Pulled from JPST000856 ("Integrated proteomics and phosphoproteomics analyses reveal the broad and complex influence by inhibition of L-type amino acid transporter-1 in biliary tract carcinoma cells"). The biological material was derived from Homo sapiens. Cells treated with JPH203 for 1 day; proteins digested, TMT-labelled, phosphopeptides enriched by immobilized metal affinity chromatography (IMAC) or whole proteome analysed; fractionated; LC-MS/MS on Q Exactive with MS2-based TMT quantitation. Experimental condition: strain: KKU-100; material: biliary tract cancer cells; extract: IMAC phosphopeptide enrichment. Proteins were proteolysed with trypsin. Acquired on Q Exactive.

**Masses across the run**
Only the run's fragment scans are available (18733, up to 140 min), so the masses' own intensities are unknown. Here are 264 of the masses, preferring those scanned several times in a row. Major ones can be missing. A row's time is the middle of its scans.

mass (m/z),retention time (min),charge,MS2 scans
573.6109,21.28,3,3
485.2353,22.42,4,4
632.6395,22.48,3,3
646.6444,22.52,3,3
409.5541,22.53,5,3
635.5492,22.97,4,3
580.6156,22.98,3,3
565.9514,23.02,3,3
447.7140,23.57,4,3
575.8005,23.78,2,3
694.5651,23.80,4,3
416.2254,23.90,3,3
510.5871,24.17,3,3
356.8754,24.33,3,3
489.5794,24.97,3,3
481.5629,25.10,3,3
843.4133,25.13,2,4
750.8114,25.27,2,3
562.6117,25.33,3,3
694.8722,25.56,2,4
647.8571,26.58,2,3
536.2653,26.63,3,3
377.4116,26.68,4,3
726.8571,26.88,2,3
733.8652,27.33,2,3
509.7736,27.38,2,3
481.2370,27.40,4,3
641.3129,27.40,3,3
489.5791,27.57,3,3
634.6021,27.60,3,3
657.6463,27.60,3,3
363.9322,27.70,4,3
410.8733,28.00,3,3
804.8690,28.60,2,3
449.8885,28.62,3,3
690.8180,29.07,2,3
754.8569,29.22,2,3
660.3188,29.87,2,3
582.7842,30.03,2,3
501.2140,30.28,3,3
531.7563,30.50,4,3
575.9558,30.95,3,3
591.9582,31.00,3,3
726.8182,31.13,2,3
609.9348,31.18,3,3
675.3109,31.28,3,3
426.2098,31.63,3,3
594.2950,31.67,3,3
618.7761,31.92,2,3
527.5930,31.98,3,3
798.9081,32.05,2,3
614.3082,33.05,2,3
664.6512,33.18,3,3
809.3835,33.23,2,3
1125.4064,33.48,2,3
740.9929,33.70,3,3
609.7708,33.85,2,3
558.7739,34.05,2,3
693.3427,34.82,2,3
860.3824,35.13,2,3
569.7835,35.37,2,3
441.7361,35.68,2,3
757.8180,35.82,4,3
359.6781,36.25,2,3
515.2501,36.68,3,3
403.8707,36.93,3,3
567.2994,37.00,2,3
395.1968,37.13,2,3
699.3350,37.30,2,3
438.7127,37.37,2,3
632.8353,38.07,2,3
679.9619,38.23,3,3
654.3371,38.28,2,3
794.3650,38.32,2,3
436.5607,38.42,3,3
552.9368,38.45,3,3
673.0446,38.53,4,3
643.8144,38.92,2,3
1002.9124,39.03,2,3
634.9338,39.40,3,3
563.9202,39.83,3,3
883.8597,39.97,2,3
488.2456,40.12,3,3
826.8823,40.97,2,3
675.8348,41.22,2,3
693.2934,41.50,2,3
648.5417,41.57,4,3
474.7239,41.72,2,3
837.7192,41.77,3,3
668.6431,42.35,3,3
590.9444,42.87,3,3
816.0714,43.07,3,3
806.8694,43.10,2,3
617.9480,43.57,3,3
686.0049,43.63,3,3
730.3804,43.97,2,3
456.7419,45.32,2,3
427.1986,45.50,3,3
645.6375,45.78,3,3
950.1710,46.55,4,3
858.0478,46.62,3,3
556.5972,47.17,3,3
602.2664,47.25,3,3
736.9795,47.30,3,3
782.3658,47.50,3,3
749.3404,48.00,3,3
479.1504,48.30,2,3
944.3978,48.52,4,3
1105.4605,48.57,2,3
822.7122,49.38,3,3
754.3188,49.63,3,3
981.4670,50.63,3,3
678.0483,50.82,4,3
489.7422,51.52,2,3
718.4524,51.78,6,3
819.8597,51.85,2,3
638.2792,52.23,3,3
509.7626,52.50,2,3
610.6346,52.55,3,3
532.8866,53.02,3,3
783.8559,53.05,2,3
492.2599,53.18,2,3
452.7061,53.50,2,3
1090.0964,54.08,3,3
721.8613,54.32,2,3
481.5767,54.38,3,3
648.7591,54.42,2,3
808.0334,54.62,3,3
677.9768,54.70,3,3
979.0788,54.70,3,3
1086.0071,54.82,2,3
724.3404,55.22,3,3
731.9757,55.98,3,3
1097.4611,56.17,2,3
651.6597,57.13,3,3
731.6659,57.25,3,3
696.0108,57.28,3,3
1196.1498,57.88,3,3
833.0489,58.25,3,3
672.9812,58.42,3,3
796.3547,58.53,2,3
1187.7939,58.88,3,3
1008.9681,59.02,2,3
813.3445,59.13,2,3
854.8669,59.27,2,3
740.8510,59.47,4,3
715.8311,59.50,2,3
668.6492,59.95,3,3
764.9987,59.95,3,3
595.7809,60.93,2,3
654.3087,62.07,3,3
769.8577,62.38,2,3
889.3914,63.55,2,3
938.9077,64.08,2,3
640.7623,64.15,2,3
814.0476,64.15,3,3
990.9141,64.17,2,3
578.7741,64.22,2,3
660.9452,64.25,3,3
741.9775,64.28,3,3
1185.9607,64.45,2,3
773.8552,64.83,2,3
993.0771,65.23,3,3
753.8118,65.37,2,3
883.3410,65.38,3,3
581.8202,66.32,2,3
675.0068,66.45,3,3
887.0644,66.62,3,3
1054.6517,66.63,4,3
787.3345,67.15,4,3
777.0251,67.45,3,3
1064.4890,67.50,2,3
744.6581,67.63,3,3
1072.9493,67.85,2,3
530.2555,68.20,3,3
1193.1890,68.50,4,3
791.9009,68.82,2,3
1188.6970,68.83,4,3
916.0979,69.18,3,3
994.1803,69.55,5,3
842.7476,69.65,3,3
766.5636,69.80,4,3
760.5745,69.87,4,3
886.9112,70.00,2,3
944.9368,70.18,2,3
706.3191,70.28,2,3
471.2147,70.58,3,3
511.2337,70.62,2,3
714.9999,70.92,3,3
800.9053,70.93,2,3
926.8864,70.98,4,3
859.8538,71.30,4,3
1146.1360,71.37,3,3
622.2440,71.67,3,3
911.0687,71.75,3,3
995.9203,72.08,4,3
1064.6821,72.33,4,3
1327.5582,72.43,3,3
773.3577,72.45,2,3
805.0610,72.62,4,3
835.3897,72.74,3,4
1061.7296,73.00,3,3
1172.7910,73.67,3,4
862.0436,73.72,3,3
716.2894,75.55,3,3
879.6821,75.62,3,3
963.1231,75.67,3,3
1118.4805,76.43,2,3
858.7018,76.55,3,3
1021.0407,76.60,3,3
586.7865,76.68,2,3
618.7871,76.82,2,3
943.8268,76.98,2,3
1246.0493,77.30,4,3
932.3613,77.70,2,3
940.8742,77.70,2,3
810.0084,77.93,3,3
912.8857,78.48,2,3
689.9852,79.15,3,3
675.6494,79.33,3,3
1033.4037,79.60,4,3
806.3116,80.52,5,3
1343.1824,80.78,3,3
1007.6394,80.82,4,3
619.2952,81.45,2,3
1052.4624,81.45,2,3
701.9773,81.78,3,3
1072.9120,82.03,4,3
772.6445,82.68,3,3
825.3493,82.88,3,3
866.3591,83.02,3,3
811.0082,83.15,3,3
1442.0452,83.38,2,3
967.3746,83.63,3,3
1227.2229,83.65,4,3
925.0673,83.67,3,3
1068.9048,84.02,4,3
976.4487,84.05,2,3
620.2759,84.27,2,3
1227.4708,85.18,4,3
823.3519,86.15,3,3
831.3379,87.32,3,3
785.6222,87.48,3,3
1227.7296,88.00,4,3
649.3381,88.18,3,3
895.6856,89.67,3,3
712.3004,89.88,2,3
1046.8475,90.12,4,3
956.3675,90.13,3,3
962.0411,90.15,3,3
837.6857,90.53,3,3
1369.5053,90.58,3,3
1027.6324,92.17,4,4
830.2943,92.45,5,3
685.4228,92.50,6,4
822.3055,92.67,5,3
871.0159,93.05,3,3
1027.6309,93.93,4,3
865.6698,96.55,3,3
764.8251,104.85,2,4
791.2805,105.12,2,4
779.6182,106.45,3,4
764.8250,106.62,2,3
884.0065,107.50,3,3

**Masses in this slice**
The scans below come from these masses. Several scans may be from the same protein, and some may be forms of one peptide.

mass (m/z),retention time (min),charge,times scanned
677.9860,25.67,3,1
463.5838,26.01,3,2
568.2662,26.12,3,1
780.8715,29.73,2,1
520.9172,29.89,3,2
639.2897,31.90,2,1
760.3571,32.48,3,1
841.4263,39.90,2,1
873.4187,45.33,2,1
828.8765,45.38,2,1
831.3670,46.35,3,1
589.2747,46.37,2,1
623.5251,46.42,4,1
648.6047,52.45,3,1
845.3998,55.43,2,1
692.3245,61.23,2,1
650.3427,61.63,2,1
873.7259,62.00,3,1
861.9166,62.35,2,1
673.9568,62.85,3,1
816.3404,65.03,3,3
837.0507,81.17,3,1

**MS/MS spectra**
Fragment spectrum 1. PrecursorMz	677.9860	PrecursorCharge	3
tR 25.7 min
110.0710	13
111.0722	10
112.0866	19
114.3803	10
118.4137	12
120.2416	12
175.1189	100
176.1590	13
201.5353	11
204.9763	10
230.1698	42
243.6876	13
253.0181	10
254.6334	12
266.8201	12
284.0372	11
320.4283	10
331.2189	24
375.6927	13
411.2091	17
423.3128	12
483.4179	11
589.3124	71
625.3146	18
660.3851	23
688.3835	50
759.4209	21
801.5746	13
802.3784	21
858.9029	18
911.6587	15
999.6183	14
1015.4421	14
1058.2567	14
Proposed peptides:
1. (tmt)-TGSGGVASSSES(ph)NRDRR, 0.25
2. (tmt)-TGSGGVASS(ph)SESNRDRR, 0.25
3. (tmt)-TGSGGVASSS(ph)ESNRDRR, 0.20
4. (tmt)-TGSGGVAS(ph)SSESNRDRR, 0.20
Protein: Splicing factor 3A subunit 2 (SF3A2, Q15428)
Peak assignments (best match):
m/z 112.0866: immonium R-NH3
m/z 175.1189: y1+
m/z 230.1698: cleaved tag
m/z 331.2189: b1+
m/z 589.3124: b5+
m/z 660.3851: a6+
m/z 688.3835: b6+
m/z 759.4209: b7+
m/z 802.3784: b15-H3PO4++

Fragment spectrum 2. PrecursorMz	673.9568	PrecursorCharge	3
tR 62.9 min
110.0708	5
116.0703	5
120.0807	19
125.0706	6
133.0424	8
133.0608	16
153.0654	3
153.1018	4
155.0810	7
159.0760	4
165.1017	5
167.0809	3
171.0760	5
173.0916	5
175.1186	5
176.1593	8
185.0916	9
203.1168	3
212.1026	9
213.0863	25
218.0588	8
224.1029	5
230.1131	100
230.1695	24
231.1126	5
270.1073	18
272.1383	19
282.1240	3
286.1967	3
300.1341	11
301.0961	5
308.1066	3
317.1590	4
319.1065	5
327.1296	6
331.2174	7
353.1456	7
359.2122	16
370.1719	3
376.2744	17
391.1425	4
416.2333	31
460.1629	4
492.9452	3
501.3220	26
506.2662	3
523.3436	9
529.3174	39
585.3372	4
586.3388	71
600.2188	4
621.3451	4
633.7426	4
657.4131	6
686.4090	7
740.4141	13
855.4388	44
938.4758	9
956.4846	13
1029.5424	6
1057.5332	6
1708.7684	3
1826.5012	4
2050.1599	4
Proposed peptides:
1. (tmt)-EGLGPGDTTSTFC(cam)GT(ph)PN, 0.65
2. (tmt)-EGLGPGDTTS(ph)TFC(cam)GTPN, 0.15
3. (tmt)-EGLGPGDTTST(ph)FC(cam)GTPN, 0.15
Protein: Protein kinase C zeta type (PRKCZ, Q05513)
Peak assignments (best match):
m/z 120.0807: immonium F
m/z 133.0424: immonium C(cam)
m/z 133.0608: y1+
m/z 155.0810: int. GP
m/z 212.1026: y2-H2O+
m/z 213.0863: y2-NH3+
m/z 218.0588: int. C(cam)G
m/z 230.1131: y2+
m/z 230.1695: cleaved tag
m/z 270.1073: int. PGD
m/z 308.1066: int. FC(cam)
m/z 327.1296: int. GPGD
m/z 331.2174: a1+
m/z 359.2122: b1+
m/z 370.1719: y4-H3PO4+
m/z 416.2333: b2+
m/z 501.3220: a3+
m/z 529.3174: b3+
m/z 586.3388: b4+
m/z 740.4141: b6+
m/z 855.4388: b7+
m/z 938.4758: b8-H2O+
m/z 956.4846: b8+
m/z 1029.5424: a9+
m/z 1057.5332: b9+

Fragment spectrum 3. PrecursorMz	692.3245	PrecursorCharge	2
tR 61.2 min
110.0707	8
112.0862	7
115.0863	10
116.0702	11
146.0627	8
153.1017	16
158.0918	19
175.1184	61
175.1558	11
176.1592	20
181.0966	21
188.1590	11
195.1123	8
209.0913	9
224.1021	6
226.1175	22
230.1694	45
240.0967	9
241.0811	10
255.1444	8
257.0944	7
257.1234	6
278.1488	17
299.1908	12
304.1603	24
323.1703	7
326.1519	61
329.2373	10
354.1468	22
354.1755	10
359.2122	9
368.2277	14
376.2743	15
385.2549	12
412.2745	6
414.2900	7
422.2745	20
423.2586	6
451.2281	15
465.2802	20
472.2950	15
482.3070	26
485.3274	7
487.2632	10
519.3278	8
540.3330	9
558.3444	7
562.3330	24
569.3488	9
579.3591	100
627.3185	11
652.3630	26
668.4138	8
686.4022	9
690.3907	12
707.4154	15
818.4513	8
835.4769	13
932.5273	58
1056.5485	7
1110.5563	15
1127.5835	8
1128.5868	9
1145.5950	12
Proposed peptides:
1. (ac)-MT(ph)PPQQPPPLR, 0.90
Protein: Putative E3 ubiquitin-protein ligase UNKL (UNKL, Q9H9P5)
Peak assignments:
m/z 112.0862: immonium R-NH3
m/z 146.0627: a1+
m/z 158.0918: y1-NH3+
m/z 175.1184: y1+
m/z 257.0944: b2-H3PO4+
m/z 323.1703: int. PPQ
m/z 354.1468: b3-H3PO4+
m/z 354.1755: int. PQQ
m/z 368.2277: y3-NH3+
m/z 385.2549: y3+
m/z 451.2281: int. PPQQ
m/z 465.2802: y4-NH3+
m/z 482.3070: y4+
m/z 562.3330: y5-NH3+
m/z 579.3591: y5+
m/z 690.3907: y6-NH3+
m/z 707.4154: y6+
m/z 818.4513: y7-NH3+
m/z 835.4769: y7+
m/z 932.5273: y8+

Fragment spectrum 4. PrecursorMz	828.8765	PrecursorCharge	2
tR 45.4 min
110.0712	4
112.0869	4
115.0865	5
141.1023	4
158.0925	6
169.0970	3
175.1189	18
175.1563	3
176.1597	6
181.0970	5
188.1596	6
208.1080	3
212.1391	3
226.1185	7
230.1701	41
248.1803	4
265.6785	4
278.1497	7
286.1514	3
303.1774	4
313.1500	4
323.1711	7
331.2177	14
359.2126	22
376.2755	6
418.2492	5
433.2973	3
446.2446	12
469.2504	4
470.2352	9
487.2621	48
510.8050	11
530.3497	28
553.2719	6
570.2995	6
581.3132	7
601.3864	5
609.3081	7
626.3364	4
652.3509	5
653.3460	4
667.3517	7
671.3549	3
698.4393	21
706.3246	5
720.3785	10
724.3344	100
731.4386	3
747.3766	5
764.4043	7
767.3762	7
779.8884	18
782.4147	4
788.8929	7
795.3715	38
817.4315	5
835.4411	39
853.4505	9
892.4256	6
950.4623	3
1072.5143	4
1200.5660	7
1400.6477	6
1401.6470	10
Proposed peptides:
1. (tmt)-ESYDAPPT(ph)PSGAR, 0.99
Protein: ATPase WRNIP1 (WRNIP1, Q96S55)
Peak assignments:
m/z 112.0869: immonium R-NH3
m/z 141.1023: int. AP-CO
m/z 158.0925: y1-NH3+
m/z 169.0970: int. AP
m/z 175.1189: y1+
m/z 230.1701: cleaved tag
m/z 286.1514: y3-NH3+
m/z 303.1774: y3+
m/z 313.1500: int. PSGA
m/z 331.2177: a1+
m/z 359.2126: b1+
m/z 418.2492: a2+
m/z 446.2446: b2+
m/z 469.2504: y5-H2O+
m/z 470.2352: y5-NH3+
m/z 487.2621: y5+
m/z 570.2995: y6-H3PO4+
m/z 581.3132: a3+
m/z 609.3081: b3+
m/z 667.3517: y7-H3PO4+
m/z 706.3246: b4-H2O+
m/z 724.3344: b4+
m/z 764.4043: y8-H3PO4+
m/z 767.3762: a5+
m/z 779.8884: p-H3PO4++
m/z 795.3715: b5+
m/z 835.4411: y9-H3PO4+
m/z 892.4256: b6+
m/z 950.4623: y10-H3PO4+
m/z 1072.5143: b8-H3PO4+
m/z 1200.5660: y12-H3PO4+

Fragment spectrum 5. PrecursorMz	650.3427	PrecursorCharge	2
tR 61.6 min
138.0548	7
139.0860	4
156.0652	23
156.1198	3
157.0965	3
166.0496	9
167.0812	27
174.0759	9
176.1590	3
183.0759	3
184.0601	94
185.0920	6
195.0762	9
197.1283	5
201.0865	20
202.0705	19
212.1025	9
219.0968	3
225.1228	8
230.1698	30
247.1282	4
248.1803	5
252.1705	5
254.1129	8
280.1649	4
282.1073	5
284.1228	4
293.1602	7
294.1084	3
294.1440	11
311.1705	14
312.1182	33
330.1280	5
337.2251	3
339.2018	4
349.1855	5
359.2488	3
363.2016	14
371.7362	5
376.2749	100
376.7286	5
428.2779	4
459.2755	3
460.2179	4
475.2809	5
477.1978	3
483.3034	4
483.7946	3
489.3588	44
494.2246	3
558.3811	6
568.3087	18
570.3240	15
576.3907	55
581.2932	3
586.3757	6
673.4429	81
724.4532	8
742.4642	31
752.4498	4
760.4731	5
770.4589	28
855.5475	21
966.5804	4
Proposed peptides: unknown

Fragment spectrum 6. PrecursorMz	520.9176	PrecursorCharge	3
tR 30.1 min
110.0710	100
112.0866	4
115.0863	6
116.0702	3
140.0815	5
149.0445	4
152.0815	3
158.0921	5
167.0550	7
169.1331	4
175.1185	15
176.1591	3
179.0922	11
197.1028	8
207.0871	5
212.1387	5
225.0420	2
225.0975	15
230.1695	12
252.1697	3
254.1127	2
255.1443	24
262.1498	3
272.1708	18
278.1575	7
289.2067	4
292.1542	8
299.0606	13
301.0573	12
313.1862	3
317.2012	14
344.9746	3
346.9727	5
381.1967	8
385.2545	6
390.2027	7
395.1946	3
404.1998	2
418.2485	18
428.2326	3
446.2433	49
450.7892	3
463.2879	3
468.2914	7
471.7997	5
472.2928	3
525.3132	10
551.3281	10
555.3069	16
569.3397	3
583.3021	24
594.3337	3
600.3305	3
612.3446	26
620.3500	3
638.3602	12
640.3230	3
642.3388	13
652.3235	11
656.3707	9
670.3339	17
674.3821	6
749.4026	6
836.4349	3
Proposed peptides:
1. (tmt)-SEHSHSTT(ph)LPR, 0.85
2. (tmt)-SEHSHST(ph)TLPR, 0.10
Protein: Integrin beta-4 (ITGB4, P16144)
Peak assignments (best match):
m/z 110.0710: immonium H
m/z 112.0866: immonium R-NH3
m/z 158.0921: y1-NH3+
m/z 175.1185: y1+
m/z 197.1028: int. HS-CO
m/z 207.0871: int. HS-H2O
m/z 225.0975: int. HS
m/z 230.1695: cleaved tag
m/z 255.1443: y2-NH3+
m/z 272.1708: y2+
m/z 289.2067: a1+
m/z 292.1542: b3++
m/z 317.2012: b1+
m/z 385.2545: y3+
m/z 395.1946: b5-H2O++
m/z 404.1998: b5++
m/z 418.2485: a2+
m/z 428.2326: b2-H2O+
m/z 446.2433: b2+
m/z 468.2914: y4-H3PO4+
m/z 555.3069: a3+
m/z 569.3397: y5-H3PO4+
m/z 583.3021: b3+
m/z 642.3388: a4+
m/z 652.3235: b4-H2O+
m/z 656.3707: y6-H3PO4+
m/z 670.3339: b4+

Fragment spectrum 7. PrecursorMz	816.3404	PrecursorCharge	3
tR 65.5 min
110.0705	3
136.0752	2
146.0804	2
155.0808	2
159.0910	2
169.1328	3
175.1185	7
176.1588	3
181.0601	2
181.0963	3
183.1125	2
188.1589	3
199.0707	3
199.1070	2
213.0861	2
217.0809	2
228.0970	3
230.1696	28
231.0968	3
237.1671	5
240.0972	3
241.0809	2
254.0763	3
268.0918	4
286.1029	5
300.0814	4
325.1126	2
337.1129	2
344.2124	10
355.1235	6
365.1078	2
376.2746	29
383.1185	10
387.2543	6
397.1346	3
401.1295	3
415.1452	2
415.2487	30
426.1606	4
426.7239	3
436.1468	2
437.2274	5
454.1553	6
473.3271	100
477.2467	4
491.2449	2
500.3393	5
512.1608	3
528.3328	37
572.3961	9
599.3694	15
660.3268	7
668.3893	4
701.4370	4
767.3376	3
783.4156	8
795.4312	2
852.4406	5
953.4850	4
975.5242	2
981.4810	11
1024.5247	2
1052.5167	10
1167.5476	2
Proposed peptides:
1. (tmt)-NAIAS(ph)DS(ph)EADS(ph)DTEVPK(tmt), 0.45
2. (tmt)-NAIAS(ph)DSEADS(ph)DT(ph)EVPK(tmt), 0.25
3. (tmt)-NAIAS(ph)DS(ph)EADSDT(ph)EVPK(tmt), 0.15
4. (tmt)-NAIASDS(ph)EADS(ph)DT(ph)EVPK(tmt), 0.05
Protein: RNA polymerase-associated protein LEO1 (LEO1, Q8WVC0)
Peak assignments (best match):
m/z 199.0707: int. DT-H2O
m/z 213.0861: int. TE-H2O
m/z 217.0809: int. DT
m/z 230.1696: cleaved tag
m/z 231.0968: int. TE
m/z 237.1671: y2++
m/z 344.2124: b1+
m/z 376.2746: y1+
m/z 387.2543: a2+
m/z 415.2487: b2+
m/z 473.3271: y2+
m/z 500.3393: a3+
m/z 528.3328: b3+
m/z 572.3961: y3+
m/z 599.3694: b4+
m/z 668.3893: b5-H3PO4+
m/z 701.4370: y4+
m/z 783.4156: b6-H3PO4+

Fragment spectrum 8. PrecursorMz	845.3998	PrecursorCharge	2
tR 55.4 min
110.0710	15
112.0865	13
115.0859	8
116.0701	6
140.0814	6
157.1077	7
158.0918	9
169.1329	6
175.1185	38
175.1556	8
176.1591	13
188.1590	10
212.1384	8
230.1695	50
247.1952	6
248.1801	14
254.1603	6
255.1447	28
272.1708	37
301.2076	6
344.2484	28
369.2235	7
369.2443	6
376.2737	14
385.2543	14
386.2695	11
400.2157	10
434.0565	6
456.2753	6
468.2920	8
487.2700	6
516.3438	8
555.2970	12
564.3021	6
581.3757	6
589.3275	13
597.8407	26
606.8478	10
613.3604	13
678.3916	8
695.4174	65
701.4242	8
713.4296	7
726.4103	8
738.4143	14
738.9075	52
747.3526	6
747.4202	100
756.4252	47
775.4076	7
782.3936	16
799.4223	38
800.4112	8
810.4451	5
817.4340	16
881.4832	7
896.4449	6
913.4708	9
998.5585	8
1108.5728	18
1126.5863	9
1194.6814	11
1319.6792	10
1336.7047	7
Proposed peptides:
1. (tmt)-RSAS(ph)ADNLT(ph)LPR, 0.75
2. (tmt)-RS(ph)ASADNLT(ph)LPR, 0.20
Protein: Cyclin-Y (CCNY, Q8ND76)
Peak assignments (best match):
m/z 112.0865: immonium R-NH3
m/z 157.1077: y1-H2O+
m/z 158.0918: y1-NH3+
m/z 175.1185: y1+
m/z 230.1695: cleaved tag
m/z 254.1603: y2-H2O+
m/z 255.1447: y2-NH3+
m/z 272.1708: y2+
m/z 385.2543: y3+
m/z 386.2695: b1+
m/z 400.2157: b6-H3PO4++
m/z 456.2753: b2-NH3+
m/z 468.2920: y4-H3PO4+
m/z 516.3438: a3+
m/z 581.3757: y5-H3PO4+
m/z 613.3604: b4-H3PO4+
m/z 695.4174: y6-H3PO4+
m/z 799.4223: b6-H3PO4+
m/z 810.4451: y7-H3PO4+
m/z 881.4832: y8-H3PO4+
m/z 913.4708: b7-H3PO4+

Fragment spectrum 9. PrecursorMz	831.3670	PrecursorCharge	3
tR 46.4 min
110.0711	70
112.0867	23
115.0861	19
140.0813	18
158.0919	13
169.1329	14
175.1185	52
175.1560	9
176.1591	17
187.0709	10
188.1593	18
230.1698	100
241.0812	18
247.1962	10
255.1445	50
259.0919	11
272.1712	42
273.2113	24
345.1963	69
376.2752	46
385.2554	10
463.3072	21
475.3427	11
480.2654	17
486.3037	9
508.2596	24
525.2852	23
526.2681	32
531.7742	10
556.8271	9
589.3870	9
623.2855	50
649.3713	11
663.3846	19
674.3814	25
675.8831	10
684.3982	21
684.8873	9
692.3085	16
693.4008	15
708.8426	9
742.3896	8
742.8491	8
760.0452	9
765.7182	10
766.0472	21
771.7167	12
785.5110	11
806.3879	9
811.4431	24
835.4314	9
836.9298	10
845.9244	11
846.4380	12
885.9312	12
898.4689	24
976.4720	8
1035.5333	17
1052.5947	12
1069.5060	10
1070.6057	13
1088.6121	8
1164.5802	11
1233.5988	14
Proposed peptides:
1. (tmt)-DYN(deam)S(ph)LT(ph)RSEHSHSTTLPR via the M+1 peak, 0.90
Protein: Integrin beta-4 (ITGB4, P16144)
Peak assignments:
m/z 110.0711: immonium H
m/z 112.0867: immonium R-NH3
m/z 158.0919: y1-NH3+
m/z 175.1185: y1+
m/z 230.1698: cleaved tag
m/z 255.1445: y2-NH3+
m/z 272.1712: y2+
m/z 345.1963: b1+
m/z 385.2554: y3+
m/z 480.2654: a2+
m/z 486.3037: y4+
m/z 508.2596: b2+
m/z 623.2855: b3+
m/z 674.3814: y6+
m/z 692.3085: b4-H3PO4+
m/z 811.4431: y7+
m/z 898.4689: y8+
m/z 1035.5333: y9+
m/z 1164.5802: y10+
m/z 1233.5988: y11-H2O+

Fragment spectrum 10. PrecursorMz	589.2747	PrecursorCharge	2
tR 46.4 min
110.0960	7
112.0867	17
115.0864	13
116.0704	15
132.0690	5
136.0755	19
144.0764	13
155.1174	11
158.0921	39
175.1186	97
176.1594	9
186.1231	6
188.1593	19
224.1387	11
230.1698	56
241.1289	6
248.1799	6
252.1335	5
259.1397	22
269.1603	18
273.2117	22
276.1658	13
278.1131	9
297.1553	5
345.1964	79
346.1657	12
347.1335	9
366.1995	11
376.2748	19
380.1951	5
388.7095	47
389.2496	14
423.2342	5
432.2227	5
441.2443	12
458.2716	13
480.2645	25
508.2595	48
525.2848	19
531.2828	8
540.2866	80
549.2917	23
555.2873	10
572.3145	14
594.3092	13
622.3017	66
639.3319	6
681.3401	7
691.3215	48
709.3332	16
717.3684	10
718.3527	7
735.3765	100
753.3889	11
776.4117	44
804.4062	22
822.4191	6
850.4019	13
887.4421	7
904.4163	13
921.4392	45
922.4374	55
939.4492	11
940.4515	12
Proposed peptides:
1. (tmt)-DYNS(ph)LTR, 0.99
Protein: Integrin beta-4 (ITGB4, P16144)
Peak assignments:
m/z 112.0867: immonium R-NH3
m/z 136.0755: immonium Y
m/z 158.0921: y1-NH3+
m/z 175.1186: y1+
m/z 230.1698: cleaved tag
m/z 259.1397: y2-NH3+
m/z 276.1658: y2+
m/z 278.1131: int. YN
m/z 345.1964: b1+
m/z 389.2496: y3+
m/z 458.2716: y4-H3PO4+
m/z 480.2645: a2+
m/z 508.2595: b2+
m/z 540.2866: p-H3PO4++
m/z 572.3145: y5-H3PO4+
m/z 594.3092: a3+
m/z 622.3017: b3+
m/z 691.3215: b4-H3PO4+
m/z 735.3765: y6-H3PO4+
m/z 804.4062: b5-H3PO4+

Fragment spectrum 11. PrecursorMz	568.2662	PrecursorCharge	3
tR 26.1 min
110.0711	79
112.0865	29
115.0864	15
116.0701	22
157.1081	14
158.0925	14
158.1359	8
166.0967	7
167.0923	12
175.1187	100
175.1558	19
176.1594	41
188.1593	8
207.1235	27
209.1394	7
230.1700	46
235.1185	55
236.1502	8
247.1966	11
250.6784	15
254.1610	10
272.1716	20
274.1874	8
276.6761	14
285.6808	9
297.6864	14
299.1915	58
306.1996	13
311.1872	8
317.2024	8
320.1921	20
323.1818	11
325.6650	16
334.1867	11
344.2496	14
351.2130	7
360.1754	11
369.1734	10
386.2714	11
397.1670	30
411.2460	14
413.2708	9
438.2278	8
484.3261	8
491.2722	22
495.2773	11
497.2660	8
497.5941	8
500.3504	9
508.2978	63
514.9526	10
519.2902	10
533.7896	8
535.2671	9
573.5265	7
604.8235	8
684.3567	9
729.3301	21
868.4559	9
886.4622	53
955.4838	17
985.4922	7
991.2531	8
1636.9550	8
Proposed peptides:
1. (tmt)-S(ph)PRS(ph)PSGHPHVR, 0.98
Protein: Palladin (PALLD, Q8WX93)
Peak assignments:
m/z 110.0711: immonium H
m/z 112.0865: immonium R-NH3
m/z 157.1081: y1-H2O+
m/z 158.0925: y1-NH3+
m/z 175.1187: y1+
m/z 207.1235: int. HP-CO
m/z 230.1700: cleaved tag
m/z 235.1185: int. HP
m/z 254.1610: int. PR
m/z 274.1874: y2+
m/z 276.6761: b3-H3PO4++
m/z 323.1818: y5++
m/z 325.6650: b3++
m/z 334.1867: int. PHV
m/z 360.1754: b4-H3PO4++
m/z 369.1734: a1+
m/z 397.1670: b1+
m/z 411.2460: y3+
m/z 491.2722: y4-NH3+
m/z 508.2978: y4+
m/z 604.8235: y11-H3PO4++
m/z 868.4559: y8-H2O+
m/z 886.4622: y8+
m/z 955.4838: y9-H3PO4+

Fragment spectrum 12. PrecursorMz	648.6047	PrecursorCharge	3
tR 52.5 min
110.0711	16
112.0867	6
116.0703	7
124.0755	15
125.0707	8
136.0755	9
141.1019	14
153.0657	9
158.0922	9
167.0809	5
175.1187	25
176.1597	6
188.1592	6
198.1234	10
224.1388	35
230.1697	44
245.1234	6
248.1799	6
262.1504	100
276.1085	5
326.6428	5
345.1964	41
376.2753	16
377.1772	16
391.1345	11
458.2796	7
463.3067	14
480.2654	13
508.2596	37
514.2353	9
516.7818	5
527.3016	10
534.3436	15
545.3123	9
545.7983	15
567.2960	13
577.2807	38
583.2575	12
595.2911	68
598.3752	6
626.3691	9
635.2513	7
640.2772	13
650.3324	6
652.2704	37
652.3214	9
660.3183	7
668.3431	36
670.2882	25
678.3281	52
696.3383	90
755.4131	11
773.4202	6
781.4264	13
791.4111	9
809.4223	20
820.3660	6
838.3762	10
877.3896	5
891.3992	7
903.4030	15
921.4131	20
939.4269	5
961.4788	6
Proposed peptides:
1. (tmt)-DYSTLTS(ph)VSS(ph)HDSR, 0.65
2. (tmt)-DYSTLT(ph)SVSS(ph)HDSR, 0.25
3. (tmt)-DYSTLTS(ph)VS(ph)SHDSR, 0.05
Protein: Integrin beta-4 (ITGB4, P16144)
Peak assignments (best match):
m/z 110.0711: immonium H
m/z 112.0867: immonium R-NH3
m/z 136.0755: immonium Y
m/z 158.0922: y1-NH3+
m/z 175.1187: y1+
m/z 230.1697: cleaved tag
m/z 245.1234: y2-NH3+
m/z 262.1504: y2+
m/z 345.1964: b1+
m/z 377.1772: y3+
m/z 480.2654: a2+
m/z 508.2596: b2+
m/z 514.2353: y4+
m/z 567.2960: a3+
m/z 577.2807: b3-H2O+
m/z 583.2575: y5-H3PO4+
m/z 595.2911: b3+
m/z 668.3431: a4+
m/z 670.2882: y6-H3PO4+
m/z 678.3281: b4-H2O+
m/z 696.3383: b4+
m/z 781.4264: a5+
m/z 791.4111: b5-H2O+
m/z 809.4223: b5+

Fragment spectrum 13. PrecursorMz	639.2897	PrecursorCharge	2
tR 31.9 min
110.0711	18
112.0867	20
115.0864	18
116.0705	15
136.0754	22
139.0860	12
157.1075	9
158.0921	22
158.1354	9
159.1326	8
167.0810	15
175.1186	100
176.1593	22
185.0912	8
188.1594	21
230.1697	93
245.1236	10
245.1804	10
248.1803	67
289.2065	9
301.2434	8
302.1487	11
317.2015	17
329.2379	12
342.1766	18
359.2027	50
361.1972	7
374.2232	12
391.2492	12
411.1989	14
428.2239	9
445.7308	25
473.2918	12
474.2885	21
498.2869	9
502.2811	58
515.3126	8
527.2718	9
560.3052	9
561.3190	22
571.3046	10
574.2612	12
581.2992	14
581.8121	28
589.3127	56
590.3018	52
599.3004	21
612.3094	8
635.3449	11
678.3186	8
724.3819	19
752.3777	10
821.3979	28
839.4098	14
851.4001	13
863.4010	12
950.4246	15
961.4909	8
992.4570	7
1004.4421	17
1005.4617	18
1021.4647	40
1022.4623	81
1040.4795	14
Proposed peptides:
1. (tmt)-SGQSYS(ph)PSR, 0.99
Protein: ATPase WRNIP1 (WRNIP1, Q96S55)
Peak assignments:
m/z 112.0867: immonium R-NH3
m/z 136.0754: immonium Y
m/z 157.1075: y1-H2O+
m/z 158.0921: y1-NH3+
m/z 175.1186: y1+
m/z 230.1697: cleaved tag
m/z 245.1236: y2-NH3+
m/z 289.2065: a1+
m/z 317.2015: b1+
m/z 342.1766: y3-NH3+
m/z 359.2027: y3+
m/z 374.2232: b2+
m/z 428.2239: y4-H3PO4+
m/z 474.2885: a3+
m/z 502.2811: b3+
m/z 561.3190: a4+
m/z 571.3046: b4-H2O+
m/z 589.3127: b4+
m/z 590.3018: p-H3PO4++
m/z 678.3186: y6-H3PO4+
m/z 724.3819: a5+
m/z 752.3777: b5+
m/z 821.3979: b6-H3PO4+
m/z 863.4010: y8-H3PO4+

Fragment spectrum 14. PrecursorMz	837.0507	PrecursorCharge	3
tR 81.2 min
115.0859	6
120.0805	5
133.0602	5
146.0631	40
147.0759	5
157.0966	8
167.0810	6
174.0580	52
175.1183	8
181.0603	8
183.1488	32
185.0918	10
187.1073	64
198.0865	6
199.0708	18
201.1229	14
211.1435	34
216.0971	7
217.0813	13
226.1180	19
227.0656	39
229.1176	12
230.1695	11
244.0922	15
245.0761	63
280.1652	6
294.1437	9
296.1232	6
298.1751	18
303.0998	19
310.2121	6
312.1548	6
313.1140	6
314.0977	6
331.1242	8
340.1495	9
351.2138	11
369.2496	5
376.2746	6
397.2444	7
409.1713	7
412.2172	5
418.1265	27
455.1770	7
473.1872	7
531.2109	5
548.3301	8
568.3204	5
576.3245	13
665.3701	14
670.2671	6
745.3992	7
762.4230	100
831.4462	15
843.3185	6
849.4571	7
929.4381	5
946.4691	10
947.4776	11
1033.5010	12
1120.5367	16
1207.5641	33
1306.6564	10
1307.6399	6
Proposed peptides: no peptide assigned

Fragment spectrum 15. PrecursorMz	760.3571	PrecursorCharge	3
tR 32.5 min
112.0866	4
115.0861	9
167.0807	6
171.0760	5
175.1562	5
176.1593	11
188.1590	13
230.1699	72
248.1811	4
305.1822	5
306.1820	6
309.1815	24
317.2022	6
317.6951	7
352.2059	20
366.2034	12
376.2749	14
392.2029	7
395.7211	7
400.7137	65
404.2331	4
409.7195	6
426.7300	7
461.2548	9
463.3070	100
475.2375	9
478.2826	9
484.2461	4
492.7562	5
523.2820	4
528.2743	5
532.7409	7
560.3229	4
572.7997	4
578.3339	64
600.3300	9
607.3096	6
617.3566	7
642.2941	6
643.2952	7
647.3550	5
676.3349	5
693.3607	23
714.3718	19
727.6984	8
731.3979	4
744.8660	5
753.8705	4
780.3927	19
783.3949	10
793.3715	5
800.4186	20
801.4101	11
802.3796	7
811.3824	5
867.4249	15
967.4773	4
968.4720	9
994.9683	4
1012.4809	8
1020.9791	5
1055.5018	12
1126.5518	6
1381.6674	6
Proposed peptides:
1. (tmt)-SSGRNSPSAAS(ph)TSSN(deam)DSK(tmt), 0.90
Protein: Arginine-glutamic acid dipeptide repeats protein (RERE, Q9P2R6)
Peak assignments:
m/z 112.0866: immonium R-NH3
m/z 230.1699: cleaved tag
m/z 309.1815: b4++
m/z 317.2022: b1+
m/z 366.2034: b5++
m/z 376.2749: y1+
m/z 400.7137: b6-H2O++
m/z 404.2331: b2+
m/z 409.7195: b6++
m/z 461.2548: b3+
m/z 463.3070: y2+
m/z 492.7562: b8-H2O++
m/z 528.2743: b9-H2O++
m/z 560.3229: y3-H2O+
m/z 572.7997: b10++
m/z 578.3339: y3+
m/z 600.3300: b4-NH3+
m/z 607.3096: b11-H3PO4++
m/z 617.3566: b4+
m/z 676.3349: y4-NH3+
m/z 693.3607: y4+
m/z 714.3718: b5-NH3+
m/z 727.6984: p-H3PO4+++
m/z 731.3979: b5+
m/z 744.8660: b14-H3PO4++
m/z 780.3927: y5+
m/z 800.4186: b6-H2O+
m/z 801.4101: b6-NH3+
m/z 802.3796: b15-H3PO4++
m/z 867.4249: y6+
m/z 968.4720: y7+

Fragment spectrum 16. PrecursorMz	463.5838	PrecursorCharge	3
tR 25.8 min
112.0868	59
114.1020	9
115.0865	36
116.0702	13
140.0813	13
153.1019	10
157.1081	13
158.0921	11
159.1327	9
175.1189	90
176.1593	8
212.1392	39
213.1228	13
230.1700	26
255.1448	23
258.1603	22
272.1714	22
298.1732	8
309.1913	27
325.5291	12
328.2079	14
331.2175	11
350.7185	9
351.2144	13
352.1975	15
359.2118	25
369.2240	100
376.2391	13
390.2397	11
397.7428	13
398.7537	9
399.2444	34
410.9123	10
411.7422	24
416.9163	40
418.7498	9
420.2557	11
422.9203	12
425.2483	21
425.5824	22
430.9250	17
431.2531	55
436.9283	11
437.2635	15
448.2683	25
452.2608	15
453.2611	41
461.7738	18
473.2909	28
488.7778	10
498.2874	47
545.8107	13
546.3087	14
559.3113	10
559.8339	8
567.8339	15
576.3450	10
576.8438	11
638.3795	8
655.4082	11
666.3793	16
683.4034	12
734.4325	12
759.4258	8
Proposed peptides:
1. (tmt)-ERPART(ph)PPR, 0.99
Protein: Zinc finger CCCH domain-containing protein 18 (ZC3H18, Q86VM9)
Peak assignments:
m/z 112.0868: immonium R-NH3
m/z 157.1081: y1-H2O+
m/z 158.0921: y1-NH3+
m/z 175.1189: y1+
m/z 230.1700: cleaved tag
m/z 255.1448: y2-NH3+
m/z 258.1603: b2++
m/z 272.1714: y2+
m/z 298.1732: b3-NH3++
m/z 331.2175: a1+
m/z 351.2144: y3-H2O+
m/z 352.1975: y3-NH3+
m/z 359.2118: b1+
m/z 369.2240: y3+
m/z 411.7422: b5-NH3++
m/z 420.2557: b5++
m/z 430.9250: p-H3PO4+++
m/z 452.2608: y4-H3PO4+
m/z 461.7738: b6-H3PO4++
m/z 498.2874: b2-NH3+
m/z 655.4082: a4+
m/z 666.3793: b4-NH3+
m/z 683.4034: b4+

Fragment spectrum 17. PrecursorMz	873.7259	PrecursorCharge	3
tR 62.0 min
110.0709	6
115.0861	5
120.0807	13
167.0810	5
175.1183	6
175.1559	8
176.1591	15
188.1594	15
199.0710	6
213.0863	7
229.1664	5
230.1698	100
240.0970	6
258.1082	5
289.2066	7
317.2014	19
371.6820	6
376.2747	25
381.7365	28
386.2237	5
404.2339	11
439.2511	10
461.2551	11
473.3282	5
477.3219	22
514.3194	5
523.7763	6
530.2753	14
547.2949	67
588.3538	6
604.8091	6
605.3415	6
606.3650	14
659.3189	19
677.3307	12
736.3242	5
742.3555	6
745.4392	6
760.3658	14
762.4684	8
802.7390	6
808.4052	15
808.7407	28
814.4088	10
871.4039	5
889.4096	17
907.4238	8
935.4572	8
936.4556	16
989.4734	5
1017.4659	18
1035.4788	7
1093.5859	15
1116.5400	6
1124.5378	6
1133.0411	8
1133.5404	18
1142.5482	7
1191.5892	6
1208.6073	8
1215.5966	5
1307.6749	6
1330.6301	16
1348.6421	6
Proposed peptides:
1. (tmt)-SSGSET(ph)EQVVDFS(ph)DRETK(tmt), 0.85
2. (tmt)-SSGS(ph)ETEQVVDFS(ph)DRETK(tmt), 0.15
Protein: Histone acetyltransferase KAT7 (KAT7, O95251)
Peak assignments (best match):
m/z 120.0807: immonium F
m/z 230.1698: cleaved tag
m/z 240.0970: int. EQ-H2O
m/z 258.1082: int. EQ
m/z 289.2066: a1+
m/z 317.2014: b1+
m/z 376.2747: y1+
m/z 381.7365: y4++
m/z 386.2237: b2-H2O+
m/z 404.2339: b2+
m/z 439.2511: y5++
m/z 461.2551: b3+
m/z 477.3219: y2+
m/z 530.2753: b4-H2O+
m/z 547.2949: y7-H3PO4++
m/z 588.3538: y3-H2O+
m/z 604.8091: y8-H3PO4++
m/z 606.3650: y3+
m/z 659.3189: b5-H2O+
m/z 677.3307: b5+
m/z 745.4392: y4-NH3+
m/z 760.3658: b6-H3PO4+
m/z 762.4684: y4+
m/z 889.4096: b7-H3PO4+
m/z 1017.4659: b8-H3PO4+
m/z 1093.5859: y7-H3PO4+
m/z 1116.5400: b9-H3PO4+
m/z 1208.6073: y8-H3PO4+
m/z 1215.5966: b10-H3PO4+
m/z 1307.6749: y9-H3PO4+
m/z 1330.6301: b11-H3PO4+

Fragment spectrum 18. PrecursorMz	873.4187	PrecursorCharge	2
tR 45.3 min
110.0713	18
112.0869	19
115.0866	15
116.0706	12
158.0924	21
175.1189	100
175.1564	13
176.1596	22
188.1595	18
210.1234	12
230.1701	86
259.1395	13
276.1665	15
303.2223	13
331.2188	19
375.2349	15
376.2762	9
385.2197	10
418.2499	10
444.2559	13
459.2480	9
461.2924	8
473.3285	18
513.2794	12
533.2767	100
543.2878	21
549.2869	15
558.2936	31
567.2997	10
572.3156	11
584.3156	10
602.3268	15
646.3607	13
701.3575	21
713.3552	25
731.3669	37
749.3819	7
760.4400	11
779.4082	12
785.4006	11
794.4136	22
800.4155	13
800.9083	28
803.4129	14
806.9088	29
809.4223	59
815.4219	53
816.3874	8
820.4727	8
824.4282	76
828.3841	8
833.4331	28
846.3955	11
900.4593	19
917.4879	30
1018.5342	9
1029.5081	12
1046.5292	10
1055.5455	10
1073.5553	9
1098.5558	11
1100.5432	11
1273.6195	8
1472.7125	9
Proposed peptides:
1. (tmt)-TSDLRDEASS(ph)VTR, 0.95
Protein: Zinc finger CCCH domain-containing protein 18 (ZC3H18, Q86VM9)
Peak assignments:
m/z 112.0869: immonium R-NH3
m/z 158.0924: y1-NH3+
m/z 175.1189: y1+
m/z 230.1701: cleaved tag
m/z 259.1395: y2-NH3+
m/z 276.1665: y2+
m/z 303.2223: a1+
m/z 331.2188: b1+
m/z 375.2349: y3+
m/z 385.2197: int. DLR
m/z 418.2499: b2+
m/z 444.2559: y4-H3PO4+
m/z 459.2480: b6++
m/z 533.2767: b3+
m/z 558.2936: y10-H3PO4++
m/z 602.3268: y6-H3PO4+
m/z 646.3607: b4+
m/z 731.3669: y7-H3PO4+
m/z 824.4282: p-H3PO4++
m/z 846.3955: y8-H3PO4+
m/z 900.4593: b6-NH3+
m/z 917.4879: b6+
m/z 1018.5342: a7+
m/z 1029.5081: b7-NH3+
m/z 1046.5292: b7+
m/z 1100.5432: b8-NH3+
m/z 1273.6195: b10-H3PO4+

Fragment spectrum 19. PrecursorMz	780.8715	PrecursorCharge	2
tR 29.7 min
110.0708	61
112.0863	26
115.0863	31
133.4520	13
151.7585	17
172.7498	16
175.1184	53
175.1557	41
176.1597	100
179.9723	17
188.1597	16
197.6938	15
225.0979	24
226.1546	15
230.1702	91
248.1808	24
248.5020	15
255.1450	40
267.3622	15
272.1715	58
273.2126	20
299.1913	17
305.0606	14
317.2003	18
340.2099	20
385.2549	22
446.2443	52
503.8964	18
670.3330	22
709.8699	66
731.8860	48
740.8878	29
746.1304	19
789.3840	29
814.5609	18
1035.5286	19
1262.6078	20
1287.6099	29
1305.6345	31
Proposed peptides:
1. (tmt)-SEHSHS(ph)TTLPR, 0.35
2. (tmt)-SEHSHSTT(ph)LPR, 0.30
3. (tmt)-SEHSHST(ph)TLPR, 0.30
Protein: Integrin beta-4 (ITGB4, P16144)
Peak assignments (best match):
m/z 110.0708: immonium H
m/z 112.0863: immonium R-NH3
m/z 175.1184: y1+
m/z 230.1702: cleaved tag
m/z 255.1450: y2-NH3+
m/z 272.1715: y2+
m/z 317.2003: b1+
m/z 385.2549: y3+
m/z 446.2443: b2+
m/z 670.3330: b4+
m/z 731.8860: p-H3PO4++
m/z 789.3840: b5-H2O+

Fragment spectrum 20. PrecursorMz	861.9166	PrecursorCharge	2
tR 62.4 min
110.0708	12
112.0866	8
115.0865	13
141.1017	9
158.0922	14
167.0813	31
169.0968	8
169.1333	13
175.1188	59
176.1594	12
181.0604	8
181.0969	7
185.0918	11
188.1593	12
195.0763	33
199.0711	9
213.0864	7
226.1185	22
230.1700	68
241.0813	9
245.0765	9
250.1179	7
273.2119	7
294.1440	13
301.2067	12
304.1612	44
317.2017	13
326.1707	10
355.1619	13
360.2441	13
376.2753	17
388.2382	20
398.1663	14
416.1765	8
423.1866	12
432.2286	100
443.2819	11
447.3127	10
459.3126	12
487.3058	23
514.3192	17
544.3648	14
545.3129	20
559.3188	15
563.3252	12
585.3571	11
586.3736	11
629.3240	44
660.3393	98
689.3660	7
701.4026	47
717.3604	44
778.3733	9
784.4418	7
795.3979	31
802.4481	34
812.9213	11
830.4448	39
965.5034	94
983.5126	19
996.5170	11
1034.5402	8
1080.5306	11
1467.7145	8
Proposed peptides:
1. (tmt)-SDLN(deam)GLPS(ph)PVEER, 0.90
Protein: Histone-lysine N-methyltransferase SETD5 (SETD5, Q9C0A6)
Peak assignments:
m/z 112.0866: immonium R-NH3
m/z 158.0922: y1-NH3+
m/z 175.1188: y1+
m/z 230.1700: cleaved tag
m/z 304.1612: y2+
m/z 317.2017: b1+
m/z 326.1707: int. PVE
m/z 416.1765: y3-NH3+
m/z 432.2286: b2+
m/z 545.3129: b3+
m/z 629.3240: y5+
m/z 660.3393: b4+
m/z 689.3660: a5+
m/z 717.3604: b5+
m/z 795.3979: y7-H3PO4+
m/z 802.4481: a6+
m/z 812.9213: p-H3PO4++
m/z 830.4448: b6+
m/z 965.5034: y9-H3PO4+
m/z 996.5170: b8-H3PO4+
m/z 1080.5306: y10-H3PO4+

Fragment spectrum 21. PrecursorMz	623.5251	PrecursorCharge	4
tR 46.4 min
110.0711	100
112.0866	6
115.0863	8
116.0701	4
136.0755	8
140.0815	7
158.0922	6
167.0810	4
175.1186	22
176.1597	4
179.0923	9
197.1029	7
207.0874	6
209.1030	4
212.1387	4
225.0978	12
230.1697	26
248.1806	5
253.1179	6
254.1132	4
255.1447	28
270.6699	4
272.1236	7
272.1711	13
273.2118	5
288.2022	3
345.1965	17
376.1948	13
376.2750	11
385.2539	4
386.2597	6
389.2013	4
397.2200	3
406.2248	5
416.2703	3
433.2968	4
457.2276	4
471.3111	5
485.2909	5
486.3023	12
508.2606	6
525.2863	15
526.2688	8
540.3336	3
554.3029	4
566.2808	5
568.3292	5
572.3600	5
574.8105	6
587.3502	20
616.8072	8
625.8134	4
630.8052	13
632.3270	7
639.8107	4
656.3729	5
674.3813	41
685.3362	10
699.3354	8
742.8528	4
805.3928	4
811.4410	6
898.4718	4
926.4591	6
Proposed peptides:
1. (tmt)-DYN(deam)S(ph)LT(ph)RSEHSHSTTLPR, 0.45
2. (tmt)-DYNS(ph)LTRS(ph)EHSHSTTLPR via the M+1 peak, 0.20
3. (tmt)-DYNSLT(ph)RS(ph)EHSHSTTLPR via the M+1 peak, 0.10
4. (tmt)-DYNS(ph)LT(ph)RSEHSHSTTLPR via the M+1 peak, 0.10
Protein: Integrin beta-4 (ITGB4, P16144), if the peptide is right
Peak assignments (best match):
m/z 110.0711: immonium H
m/z 112.0866: immonium R-NH3
m/z 136.0755: immonium Y
m/z 158.0922: y1-NH3+
m/z 175.1186: y1+
m/z 197.1029: int. HS-CO
m/z 207.0874: int. HS-H2O
m/z 225.0978: int. HS
m/z 230.1697: cleaved tag
m/z 255.1447: y2-NH3+
m/z 272.1711: y2+
m/z 345.1965: b1+
m/z 385.2539: y3+
m/z 397.2200: y7-H2O++
m/z 406.2248: y7++
m/z 486.3023: y4+
m/z 508.2606: b2+
m/z 587.3502: y5+
m/z 656.3729: y6-H2O+
m/z 674.3813: y6+
m/z 805.3928: b5-H3PO4+
m/z 811.4410: y7+
m/z 898.4718: y8+

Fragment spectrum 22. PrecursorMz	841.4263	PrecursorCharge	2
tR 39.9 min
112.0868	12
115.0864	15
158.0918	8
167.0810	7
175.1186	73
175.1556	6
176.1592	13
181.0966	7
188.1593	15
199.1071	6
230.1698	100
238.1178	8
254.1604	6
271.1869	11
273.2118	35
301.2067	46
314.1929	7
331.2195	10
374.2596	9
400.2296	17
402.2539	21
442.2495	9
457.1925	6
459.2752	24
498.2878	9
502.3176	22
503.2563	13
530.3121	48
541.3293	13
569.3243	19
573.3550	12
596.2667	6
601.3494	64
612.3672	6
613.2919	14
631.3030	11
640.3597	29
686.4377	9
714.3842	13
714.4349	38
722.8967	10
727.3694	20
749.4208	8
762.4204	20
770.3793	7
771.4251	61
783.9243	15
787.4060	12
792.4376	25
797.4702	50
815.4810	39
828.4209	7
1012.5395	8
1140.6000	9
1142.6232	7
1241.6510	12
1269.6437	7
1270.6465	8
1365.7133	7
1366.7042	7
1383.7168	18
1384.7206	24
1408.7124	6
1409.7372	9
Proposed peptides:
1. (tmt)-ATGAALT(ph)PTEERR, 0.95
Protein: Unconventional myosin-IXb (MYO9B, Q13459)
Peak assignments:
m/z 112.0868: immonium R-NH3
m/z 158.0918: y1-NH3+
m/z 175.1186: y1+
m/z 181.0966: int. PT-H2O
m/z 199.1071: int. PT
m/z 230.1698: cleaved tag
m/z 273.2118: a1+
m/z 301.2067: b1+
m/z 314.1929: y2-NH3+
m/z 331.2195: y2+
m/z 374.2596: a2+
m/z 402.2539: b2+
m/z 442.2495: y3-H2O+
m/z 457.1925: int. PTEE
m/z 459.2752: b3+
m/z 502.3176: a4+
m/z 530.3121: b4+
m/z 573.3550: a5+
m/z 601.3494: b5+
m/z 613.2919: int. PTEER
m/z 686.4377: a6+
m/z 714.4349: b6+
m/z 770.3793: y6-NH3+
m/z 787.4060: y6+
m/z 792.4376: p-H3PO4++
m/z 797.4702: b7-H3PO4+

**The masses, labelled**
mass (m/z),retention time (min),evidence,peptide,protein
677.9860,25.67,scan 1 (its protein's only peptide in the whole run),(tmt)-TGSGGVASSSES(ph)NRDRR (site uncertain),SF3A2 (rests on one peptide)
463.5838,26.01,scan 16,(tmt)-ERPART(ph)PPR,ZC3H18
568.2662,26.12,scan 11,(tmt)-S(ph)PRS(ph)PSGHPHVR,PALLD
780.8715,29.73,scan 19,(tmt)-SEHSHS(ph)TTLPR (site uncertain),ITGB4
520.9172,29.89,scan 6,(tmt)-SEHSHSTT(ph)LPR (site uncertain),ITGB4
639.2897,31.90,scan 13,(tmt)-SGQSYS(ph)PSR,WRNIP1
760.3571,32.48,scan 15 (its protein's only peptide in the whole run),(tmt)-SSGRNSPSAAS(ph)TSSN(deam)DSK(tmt),RERE (rests on one peptide)
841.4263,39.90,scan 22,(tmt)-ATGAALT(ph)PTEERR,MYO9B
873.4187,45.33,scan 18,(tmt)-TSDLRDEASS(ph)VTR,ZC3H18
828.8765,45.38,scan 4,(tmt)-ESYDAPPT(ph)PSGAR,WRNIP1
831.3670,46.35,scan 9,(tmt)-DYN(deam)S(ph)LT(ph)RSEHSHSTTLPR via the M+1 peak,ITGB4
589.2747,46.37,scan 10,(tmt)-DYNS(ph)LTR,ITGB4
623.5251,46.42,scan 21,(tmt)-DYN(deam)S(ph)LT(ph)RSEHSHSTTLPR (only a guess),"ITGB4, if the peptide is right"
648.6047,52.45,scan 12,(tmt)-DYSTLTS(ph)VSS(ph)HDSR (site uncertain),ITGB4
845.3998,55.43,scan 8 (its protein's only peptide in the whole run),(tmt)-RSAS(ph)ADNLT(ph)LPR (site uncertain),CCNY (rests on one peptide)
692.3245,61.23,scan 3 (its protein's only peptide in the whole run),(ac)-MT(ph)PPQQPPPLR,UNKL (rests on one peptide)
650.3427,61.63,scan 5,unlabelled,-
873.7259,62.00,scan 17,(tmt)-SSGSET(ph)EQVVDFS(ph)DRETK(tmt) (site uncertain),KAT7
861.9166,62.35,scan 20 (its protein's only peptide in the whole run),(tmt)-SDLN(deam)GLPS(ph)PVEER,SETD5 (rests on one peptide)
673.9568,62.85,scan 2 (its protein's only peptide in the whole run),(tmt)-EGLGPGDTTSTFC(cam)GT(ph)PN (site uncertain),PRKCZ (rests on one peptide)
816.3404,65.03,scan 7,(tmt)-NAIAS(ph)DS(ph)EADS(ph)DTEVPK(tmt) (site uncertain),LEO1
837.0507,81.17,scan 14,unlabelled,-

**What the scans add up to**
- Scans 4 and 13: 2 peptides of ATPase WRNIP1 (WRNIP1, Q96S55). These scans cover residues 109-121 and 465-473 of its 665 residues.
- Scans 6, 9, 10, 12 and 19: 4 peptides of Integrin beta-4 (ITGB4, P16144). These scans cover residues 1491-1522 of its 1822 residues. Scan 21 may belong here too.
- Scans 16 and 18: 2 peptides of Zinc finger CCCH domain-containing protein 18 (ZC3H18, Q86VM9). These scans cover residues 109-121 and 672-680 of its 953 residues.